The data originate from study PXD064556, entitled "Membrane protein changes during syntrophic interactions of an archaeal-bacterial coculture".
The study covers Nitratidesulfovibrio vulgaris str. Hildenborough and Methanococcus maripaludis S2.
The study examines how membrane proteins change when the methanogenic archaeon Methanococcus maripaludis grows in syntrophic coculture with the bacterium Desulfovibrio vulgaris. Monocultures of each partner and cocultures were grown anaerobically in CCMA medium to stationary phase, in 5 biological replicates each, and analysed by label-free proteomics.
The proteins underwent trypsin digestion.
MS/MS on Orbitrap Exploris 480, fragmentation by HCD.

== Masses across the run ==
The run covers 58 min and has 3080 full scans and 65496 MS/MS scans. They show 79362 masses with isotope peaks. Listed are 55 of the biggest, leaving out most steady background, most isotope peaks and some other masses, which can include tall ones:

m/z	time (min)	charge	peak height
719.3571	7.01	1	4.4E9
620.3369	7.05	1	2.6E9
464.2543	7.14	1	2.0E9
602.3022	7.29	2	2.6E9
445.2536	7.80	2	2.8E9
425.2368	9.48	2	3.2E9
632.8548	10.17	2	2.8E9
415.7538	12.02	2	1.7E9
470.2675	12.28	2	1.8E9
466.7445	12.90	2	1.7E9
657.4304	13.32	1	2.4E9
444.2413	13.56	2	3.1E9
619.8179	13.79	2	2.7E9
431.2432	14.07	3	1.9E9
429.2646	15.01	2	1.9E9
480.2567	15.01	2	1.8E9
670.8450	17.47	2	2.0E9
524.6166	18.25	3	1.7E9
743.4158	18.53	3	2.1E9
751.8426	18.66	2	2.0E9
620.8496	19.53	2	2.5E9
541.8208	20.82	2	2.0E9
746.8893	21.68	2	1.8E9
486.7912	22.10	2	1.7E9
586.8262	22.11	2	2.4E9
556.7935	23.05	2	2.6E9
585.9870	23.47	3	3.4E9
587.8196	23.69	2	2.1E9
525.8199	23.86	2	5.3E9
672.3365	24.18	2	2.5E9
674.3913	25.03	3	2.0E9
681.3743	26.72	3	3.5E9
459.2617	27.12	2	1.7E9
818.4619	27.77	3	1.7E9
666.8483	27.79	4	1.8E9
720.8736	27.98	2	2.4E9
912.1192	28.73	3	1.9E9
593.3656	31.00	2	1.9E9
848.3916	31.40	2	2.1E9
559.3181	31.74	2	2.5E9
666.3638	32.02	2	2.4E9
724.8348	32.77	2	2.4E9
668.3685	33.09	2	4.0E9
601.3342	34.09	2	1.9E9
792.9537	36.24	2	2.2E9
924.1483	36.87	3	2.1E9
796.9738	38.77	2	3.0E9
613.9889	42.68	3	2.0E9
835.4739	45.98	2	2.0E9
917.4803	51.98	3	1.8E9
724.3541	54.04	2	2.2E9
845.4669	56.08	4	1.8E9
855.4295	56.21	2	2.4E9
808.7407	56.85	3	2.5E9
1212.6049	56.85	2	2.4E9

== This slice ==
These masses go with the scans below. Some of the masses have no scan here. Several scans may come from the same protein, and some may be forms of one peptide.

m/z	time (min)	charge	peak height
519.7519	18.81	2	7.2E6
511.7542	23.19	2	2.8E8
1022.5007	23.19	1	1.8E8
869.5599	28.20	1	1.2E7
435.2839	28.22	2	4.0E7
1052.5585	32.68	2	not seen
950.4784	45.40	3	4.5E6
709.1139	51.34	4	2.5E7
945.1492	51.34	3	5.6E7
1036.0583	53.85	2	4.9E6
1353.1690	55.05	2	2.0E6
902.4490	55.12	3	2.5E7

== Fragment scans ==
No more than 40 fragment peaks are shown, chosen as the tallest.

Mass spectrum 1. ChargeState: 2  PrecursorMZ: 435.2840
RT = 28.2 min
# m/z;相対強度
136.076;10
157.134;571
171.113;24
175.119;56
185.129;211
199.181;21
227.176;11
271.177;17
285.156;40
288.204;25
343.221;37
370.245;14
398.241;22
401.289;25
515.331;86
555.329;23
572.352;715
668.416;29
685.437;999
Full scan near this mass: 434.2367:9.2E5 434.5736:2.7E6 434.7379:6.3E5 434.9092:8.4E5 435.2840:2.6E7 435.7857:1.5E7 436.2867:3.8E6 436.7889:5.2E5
Top hit: AIIGNILR
Match probability: 0.99
From: Small ribosomal subunit protein uS15 (rps15, Q6LWX5)
What each peak is: 157.134 a2; 171.113 int IG; 175.119 y1; 185.129 b2; 199.181 int II-CO; 227.176 int II; 271.177 y2-NH3; 285.156 int IGN; 288.204 y2; 343.221 y6++; 398.241 int IIGN; 401.289 y3; 515.331 y4; 555.329 y5-NH3; 572.352 y5; 668.416 y6-NH3; 685.437 y6

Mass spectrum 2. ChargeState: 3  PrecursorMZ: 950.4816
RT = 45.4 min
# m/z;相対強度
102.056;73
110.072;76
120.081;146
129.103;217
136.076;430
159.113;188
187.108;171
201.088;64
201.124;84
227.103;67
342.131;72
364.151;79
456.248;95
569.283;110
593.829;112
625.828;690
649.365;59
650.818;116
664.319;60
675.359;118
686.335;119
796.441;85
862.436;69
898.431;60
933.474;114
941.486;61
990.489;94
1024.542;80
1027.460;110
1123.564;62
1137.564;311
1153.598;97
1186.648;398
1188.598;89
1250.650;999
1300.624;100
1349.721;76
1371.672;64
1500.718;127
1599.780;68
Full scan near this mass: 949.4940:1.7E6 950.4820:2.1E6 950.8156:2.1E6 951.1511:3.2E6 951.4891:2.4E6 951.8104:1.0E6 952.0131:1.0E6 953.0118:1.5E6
Top hit: SVSSIMKEAGFYAEVPEDLFNLM(ox)KK
Match probability: 0.99
From: Small ribosomal subunit protein uS15 (rps15, Q6LWX5)
What each peak is: 102.056 E immonium; 120.081 F immonium; 129.103 y1-H2O; 136.076 Y immonium; 159.113 a2; 187.108 b2; 201.088 int EA; 201.124 int SI; 227.103 int PE; 342.131 int PED; 364.151 int YAE; 456.248 b5-H2O; 569.283 b11++; 593.829 y10-CH4SO++; 625.828 y10++; 649.365 y5; 650.818 b12++; 675.359 y11++; 686.335 b13++; 796.441 y6; 862.436 b8; 933.474 b9; 990.489 b10; 1024.542 y8; 1137.564 b11; 1153.598 y9; 1186.648 y10-CH4SO; 1188.598 y20++; 1250.650 y10; 1300.624 b12; 1349.721 y11; 1371.672 b13; 1500.718 b14; 1599.780 b15

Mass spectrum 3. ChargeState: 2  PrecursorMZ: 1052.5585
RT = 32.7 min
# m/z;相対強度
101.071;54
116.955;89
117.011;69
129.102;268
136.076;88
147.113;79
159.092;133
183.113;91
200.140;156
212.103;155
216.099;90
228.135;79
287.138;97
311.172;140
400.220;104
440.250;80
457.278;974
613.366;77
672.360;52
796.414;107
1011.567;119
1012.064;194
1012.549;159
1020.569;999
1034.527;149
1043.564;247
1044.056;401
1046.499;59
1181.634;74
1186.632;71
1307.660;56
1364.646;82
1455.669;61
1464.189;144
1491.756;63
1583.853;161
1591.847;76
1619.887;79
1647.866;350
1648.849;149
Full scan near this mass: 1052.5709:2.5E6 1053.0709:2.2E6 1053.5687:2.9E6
Top hit: QSAIIGNILRDM(ox)YGVPNVK
Match probability: 0.90
From: Small ribosomal subunit protein uS15 (rps15, Q6LWX5)
What each peak is: 101.071 a1; 129.102 y1-H2O; 136.076 Y immonium; 147.113 y1; 200.140 int NI-CO; 212.103 int PN; 216.099 b2; 228.135 int NI; 287.138 b3; 311.172 int VPN; 400.220 b4; 440.250 y4-NH3; 457.278 y4; 613.366 y6; 796.414 y14++; 1020.569 p-CH4SO++; 1043.564 p-H2O++; 1044.056 p-NH3++; 1307.660 y11; 1491.756 b13; 1583.853 b15-CH4SO; 1591.847 y14; 1647.866 b15

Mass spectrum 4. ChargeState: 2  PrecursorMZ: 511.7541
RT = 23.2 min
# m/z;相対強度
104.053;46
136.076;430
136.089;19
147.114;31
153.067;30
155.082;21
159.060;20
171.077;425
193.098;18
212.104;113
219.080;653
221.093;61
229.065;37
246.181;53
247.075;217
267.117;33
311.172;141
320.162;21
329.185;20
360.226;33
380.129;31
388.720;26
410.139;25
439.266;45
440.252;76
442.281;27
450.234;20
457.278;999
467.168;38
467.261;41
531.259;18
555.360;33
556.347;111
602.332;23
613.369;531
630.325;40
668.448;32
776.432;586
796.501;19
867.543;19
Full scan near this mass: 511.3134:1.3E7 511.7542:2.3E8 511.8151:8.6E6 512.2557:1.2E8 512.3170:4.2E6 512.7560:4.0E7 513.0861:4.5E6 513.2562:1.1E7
Relative to scan 3, the neutral mass is about 1081.61 Da lighter. The peaks in common include that scan's y1, y4 and y6. Shifted by that mass: scan 3's b13 to 410.139 (b3 here).
Top hit: DMYGVPNVK
Match probability: 0.99
From: Small ribosomal subunit protein uS15 (rps15, Q6LWX5)
What each peak is: 104.053 M immonium; 136.076 Y immonium; 147.114 y1; 193.098 int YG-CO; 212.104 int PN; 219.080 a2; 221.093 int YG; 229.065 b2-H2O; 246.181 y2; 247.075 b2; 311.172 int VPN; 320.162 int YGV; 360.226 y3; 388.720 y7++; 410.139 b3; 439.266 y4-H2O; 440.252 y4-NH3; 457.278 y4; 556.347 y5; 613.369 y6; 776.432 y7
Apparently also in the isolation window: GPAQIIPAVR/2 at m/z 511.31, with 155.082 b2; 442.281 y4; 467.261 b5; 555.360 y5; 668.448 y6; 796.501 y7; 867.543 y8

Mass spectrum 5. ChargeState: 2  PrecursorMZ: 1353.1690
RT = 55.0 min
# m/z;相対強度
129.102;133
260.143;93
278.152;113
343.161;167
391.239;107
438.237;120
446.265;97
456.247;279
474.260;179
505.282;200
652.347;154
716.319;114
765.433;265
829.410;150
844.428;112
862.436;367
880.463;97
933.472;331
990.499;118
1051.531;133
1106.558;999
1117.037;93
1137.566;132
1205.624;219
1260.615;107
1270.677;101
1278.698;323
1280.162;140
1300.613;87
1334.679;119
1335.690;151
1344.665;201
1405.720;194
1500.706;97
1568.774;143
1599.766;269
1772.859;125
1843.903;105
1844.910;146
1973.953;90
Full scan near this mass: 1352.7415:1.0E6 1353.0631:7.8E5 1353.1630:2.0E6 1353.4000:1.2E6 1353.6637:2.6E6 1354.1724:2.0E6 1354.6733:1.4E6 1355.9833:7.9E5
Relative to scan 2, the neutral mass is about 144.10 Da lighter. The peaks in common include scan 2's b8, b9, b10, b11, b12, b14 and b15. Shifted by that mass: scan 2's y6 to 652.347 (y5 here), y8 to 880.463 (y7 here), y10 to 1106.558 (y9 here), y11 to 1205.624 (y10 here).
Top hit: SVSSIMKEAGFYAEVPEDLFNLMK
Match probability: 0.99
From: Small ribosomal subunit protein uS15 (rps15, Q6LWX5)
What each peak is: 129.102 y1-H2O; 260.143 y2-H2O; 278.152 y2; 343.161 b4-H2O; 391.239 y3; 446.265 a5; 456.247 b5-H2O; 474.260 b5; 505.282 y4; 652.347 y5; 765.433 y6; 844.428 b8-H2O; 862.436 b8; 880.463 y7; 933.472 b9; 990.499 b10; 1106.558 y9; 1137.566 b11; 1205.624 y10; 1300.613 b12; 1334.679 y11; 1335.690 y11 isotope; 1344.665 p-NH3++; 1405.720 y12; 1500.706 b14; 1568.774 y13; 1599.766 b15; 1772.859 y15; 1843.903 y16; 1844.910 y16 isotope

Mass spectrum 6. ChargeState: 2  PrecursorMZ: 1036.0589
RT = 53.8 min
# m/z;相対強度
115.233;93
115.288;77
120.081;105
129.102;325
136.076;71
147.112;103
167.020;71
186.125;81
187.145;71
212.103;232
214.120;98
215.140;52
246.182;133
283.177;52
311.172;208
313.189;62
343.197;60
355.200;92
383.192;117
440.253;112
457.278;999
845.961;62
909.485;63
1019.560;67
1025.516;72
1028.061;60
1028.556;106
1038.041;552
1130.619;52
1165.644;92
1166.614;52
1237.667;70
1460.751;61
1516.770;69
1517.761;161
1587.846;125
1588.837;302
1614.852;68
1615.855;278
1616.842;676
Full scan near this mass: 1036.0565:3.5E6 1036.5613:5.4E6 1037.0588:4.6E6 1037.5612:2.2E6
Compared with scan 3, this peptide measures about 33.00 Da lighter. Shared peaks include scan 3's y1 and y4. Moved by the same mass: that scan's b15 to 1614.852.
Top hit: (pyro)-QSAIIGNILRDMYGVPNVK
Match probability: 0.60
From: Small ribosomal subunit protein uS15 (rps15, Q6LWX5), if the peptide is right
What each peak is: 129.102 y1-H2O; 136.076 Y immonium; 147.112 y1; 246.182 y2; 311.172 int VPN; 343.197 y3-NH3; 355.200 a4; 383.192 b4; 440.253 y4-NH3; 457.278 y4; 1614.852 b15

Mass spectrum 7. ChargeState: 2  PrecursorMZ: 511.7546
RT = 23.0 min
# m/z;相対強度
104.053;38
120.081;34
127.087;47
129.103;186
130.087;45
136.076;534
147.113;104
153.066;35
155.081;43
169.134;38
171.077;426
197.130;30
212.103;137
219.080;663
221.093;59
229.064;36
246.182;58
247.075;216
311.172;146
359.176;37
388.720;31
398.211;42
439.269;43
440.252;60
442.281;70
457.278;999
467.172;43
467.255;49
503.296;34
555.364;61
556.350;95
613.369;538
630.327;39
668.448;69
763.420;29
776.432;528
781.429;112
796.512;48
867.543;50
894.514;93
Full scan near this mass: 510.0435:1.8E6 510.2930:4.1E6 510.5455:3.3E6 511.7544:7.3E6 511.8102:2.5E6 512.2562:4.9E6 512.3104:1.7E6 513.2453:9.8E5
Same precursor as scan 4 and at about the same time. Recurring here: that scan's b2, y1, y2, y4, y5, y6, y7 and y7++.
Top hit: DMYGVPNVK
Match probability: 0.99
From: Small ribosomal subunit protein uS15 (rps15, Q6LWX5)
What each peak is: 104.053 M immonium; 129.103 y1-H2O; 130.087 y1-NH3; 136.076 Y immonium; 147.113 y1; 169.134 int VP-CO; 197.130 int VP; 212.103 int PN; 219.080 a2; 221.093 int YG; 229.064 b2-H2O; 246.182 y2; 247.075 b2; 311.172 int VPN; 388.720 y7++; 439.269 y4-H2O; 440.252 y4-NH3; 457.278 y4; 556.350 y5; 613.369 y6; 776.432 y7
Apparently also in the isolation window: GPAQIIPAVR/2 at m/z 511.31, with 155.081 b2; 442.281 y4; 555.364 y5; 668.448 y6; 796.512 y7; 867.543 y8

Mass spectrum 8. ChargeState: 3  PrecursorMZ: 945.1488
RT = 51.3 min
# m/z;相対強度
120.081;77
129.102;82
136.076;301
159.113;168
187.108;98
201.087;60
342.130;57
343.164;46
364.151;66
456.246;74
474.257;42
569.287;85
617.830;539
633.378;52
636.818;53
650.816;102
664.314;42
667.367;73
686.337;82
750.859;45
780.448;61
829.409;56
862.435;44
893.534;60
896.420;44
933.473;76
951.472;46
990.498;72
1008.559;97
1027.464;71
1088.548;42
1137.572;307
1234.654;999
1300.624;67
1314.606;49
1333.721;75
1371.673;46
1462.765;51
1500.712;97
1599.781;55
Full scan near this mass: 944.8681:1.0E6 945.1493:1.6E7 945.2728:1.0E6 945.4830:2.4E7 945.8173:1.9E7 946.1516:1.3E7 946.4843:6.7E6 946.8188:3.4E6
Relative to scan 2, this peptide measures about 16.00 Da lighter. Recurring here: scan 2's b11, b11++, b12, b12++, b13, b13++, b14 and b15. Moved by the same mass, divided by the ion's charge: scan 2's y5 to 633.378, y6 to 780.448, y8 to 1008.559, y10 to 1234.654, y10++ to 617.830.
Top hit: SVSSIMKEAGFYAEVPEDLFNLMKK
Match probability: 0.99
From: Small ribosomal subunit protein uS15 (rps15, Q6LWX5)
What each peak is: 120.081 F immonium; 129.102 y1-H2O; 136.076 Y immonium; 159.113 a2; 187.108 b2; 201.087 int EA; 342.130 int PED; 343.164 b4-H2O; 364.151 int YAE; 456.246 b5-H2O; 474.257 b5; 569.287 b11++; 617.830 y10++; 633.378 y5; 650.816 b12++; 667.367 y11++; 686.337 b13++; 750.859 b14++; 780.448 y6; 862.435 b8; 893.534 y7; 933.473 b9; 990.498 b10; 1008.559 y8; 1137.572 b11; 1234.654 y10; 1300.624 b12; 1333.721 y11; 1371.673 b13; 1462.765 y12; 1500.712 b14; 1599.781 b15

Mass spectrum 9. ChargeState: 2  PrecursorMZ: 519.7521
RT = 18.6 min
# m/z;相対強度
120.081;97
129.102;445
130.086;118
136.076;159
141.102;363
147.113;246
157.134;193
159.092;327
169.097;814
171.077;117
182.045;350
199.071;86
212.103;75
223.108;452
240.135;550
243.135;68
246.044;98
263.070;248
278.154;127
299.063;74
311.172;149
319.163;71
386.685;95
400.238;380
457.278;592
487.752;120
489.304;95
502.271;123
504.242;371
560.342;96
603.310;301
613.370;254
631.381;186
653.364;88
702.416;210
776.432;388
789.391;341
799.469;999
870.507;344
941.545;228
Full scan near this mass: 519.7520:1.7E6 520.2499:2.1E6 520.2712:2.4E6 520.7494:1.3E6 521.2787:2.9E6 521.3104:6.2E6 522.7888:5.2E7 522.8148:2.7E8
Compared with scan 7, this peptide measures about 16.00 Da heavier. Shared peaks include scan 7's y1, y4, y6 and y7. Shifted by that mass: that scan's b2 to 263.070.
Top hit: DM(ox)YGVPNVK
Match probability: 0.99
From: Small ribosomal subunit protein uS15 (rps15, Q6LWX5)
What each peak is: 129.102 y1-H2O; 130.086 y1-NH3; 136.076 Y immonium; 147.113 y1; 199.071 b2-CH4SO; 263.070 b2; 457.278 y4; 487.752 p-CH4SO++; 613.370 y6; 776.432 y7

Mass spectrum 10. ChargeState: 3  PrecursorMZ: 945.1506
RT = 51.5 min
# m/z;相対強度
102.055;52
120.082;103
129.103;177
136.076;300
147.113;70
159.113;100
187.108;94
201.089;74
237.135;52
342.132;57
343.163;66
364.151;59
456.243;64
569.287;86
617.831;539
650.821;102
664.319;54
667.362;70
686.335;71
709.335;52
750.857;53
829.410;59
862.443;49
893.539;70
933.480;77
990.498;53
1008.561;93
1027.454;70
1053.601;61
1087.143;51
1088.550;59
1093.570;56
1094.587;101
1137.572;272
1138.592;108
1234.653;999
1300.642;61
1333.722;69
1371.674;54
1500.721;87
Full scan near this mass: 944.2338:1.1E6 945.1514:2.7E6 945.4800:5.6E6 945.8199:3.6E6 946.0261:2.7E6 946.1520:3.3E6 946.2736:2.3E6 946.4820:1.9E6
Same precursor as scan 8 and at about the same time. Recurring here: that scan's b14, b14++, y7, y8, y10, y10++, y11 and y11++.
Top hit: SVSSIMKEAGFYAEVPEDLFNLMKK
Match probability: 0.99
From: Small ribosomal subunit protein uS15 (rps15, Q6LWX5)
What each peak is: 102.055 E immonium; 120.082 F immonium; 129.103 y1-H2O; 136.076 Y immonium; 147.113 y1; 159.113 a2; 187.108 b2; 201.089 int EA; 342.132 int PED; 343.163 b4-H2O; 364.151 int YAE; 456.243 b5-H2O; 569.287 b11++; 617.831 y10++; 650.821 b12++; 667.362 y11++; 686.335 b13++; 750.857 b14++; 862.443 b8; 893.539 y7; 933.480 b9; 990.498 b10; 1008.561 y8; 1137.572 b11; 1234.653 y10; 1300.642 b12; 1333.722 y11; 1371.674 b13; 1500.721 b14

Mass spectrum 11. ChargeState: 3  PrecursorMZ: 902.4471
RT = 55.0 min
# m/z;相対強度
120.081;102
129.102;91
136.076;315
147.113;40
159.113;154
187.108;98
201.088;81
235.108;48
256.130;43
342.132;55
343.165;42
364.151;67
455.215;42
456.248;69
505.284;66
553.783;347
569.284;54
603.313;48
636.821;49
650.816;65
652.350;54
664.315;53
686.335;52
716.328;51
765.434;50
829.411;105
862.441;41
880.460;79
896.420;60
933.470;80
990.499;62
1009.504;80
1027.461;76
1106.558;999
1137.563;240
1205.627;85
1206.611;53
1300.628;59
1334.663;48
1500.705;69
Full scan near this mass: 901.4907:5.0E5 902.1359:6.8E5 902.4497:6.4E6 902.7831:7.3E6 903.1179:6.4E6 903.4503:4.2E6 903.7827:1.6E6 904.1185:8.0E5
Same neutral mass as scan 5, in a different charge state and at about the same time. Shared peaks include scan 5's b14, y4, y5, y6, y7, y9, y10 and y11.
Top hit: SVSSIMKEAGFYAEVPEDLFNLMK
Match probability: 0.99
From: Small ribosomal subunit protein uS15 (rps15, Q6LWX5)
What each peak is: 120.081 F immonium; 129.102 y1-H2O; 136.076 Y immonium; 147.113 y1; 159.113 a2; 187.108 b2; 201.088 int EA; 235.108 int YA; 256.130 b3-H2O; 342.132 int PED; 343.165 b4-H2O; 364.151 int YAE; 455.215 int EVPE; 456.248 b5-H2O; 505.284 y4; 553.783 y9++; 569.284 b11++; 603.313 y10++; 650.816 b12++; 652.350 y5; 686.335 b13++; 716.328 int PEDLFN; 765.434 y6; 862.441 b8; 880.460 y7; 933.470 b9; 990.499 b10; 1009.504 y8; 1106.558 y9; 1137.563 b11; 1205.627 y10; 1300.628 b12; 1334.663 y11; 1500.705 b14

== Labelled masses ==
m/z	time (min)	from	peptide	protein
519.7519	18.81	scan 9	DM(ox)YGVPNVK	rps15
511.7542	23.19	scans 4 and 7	DMYGVPNVK	rps15
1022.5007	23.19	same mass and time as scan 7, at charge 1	DMYGVPNVK	rps15
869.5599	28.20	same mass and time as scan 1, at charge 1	AIIGNILR	rps15
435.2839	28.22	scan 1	AIIGNILR	rps15
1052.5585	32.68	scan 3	QSAIIGNILRDM(ox)YGVPNVK	rps15
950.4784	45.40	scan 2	SVSSIMKEAGFYAEVPEDLFNLM(ox)KK	rps15
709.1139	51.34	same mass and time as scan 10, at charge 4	SVSSIMKEAGFYAEVPEDLFNLMKK	rps15
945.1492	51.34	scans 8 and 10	SVSSIMKEAGFYAEVPEDLFNLMKK	rps15
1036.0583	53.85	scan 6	(pyro)-QSAIIGNILRDMYGVPNVK (uncertain)	rps15, if the peptide is right
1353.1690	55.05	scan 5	SVSSIMKEAGFYAEVPEDLFNLMK	rps15
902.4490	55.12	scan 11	SVSSIMKEAGFYAEVPEDLFNLMK	rps15

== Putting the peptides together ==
- Scans 1, 2, 3, 4, 5, 7, 8, 9, 10 and 11: 5 peptides of Small ribosomal subunit protein uS15 (rps15, Q6LWX5). These scans cover residues 46-64 and 70-94 of its 151 residues. Scan 6 may belong here too.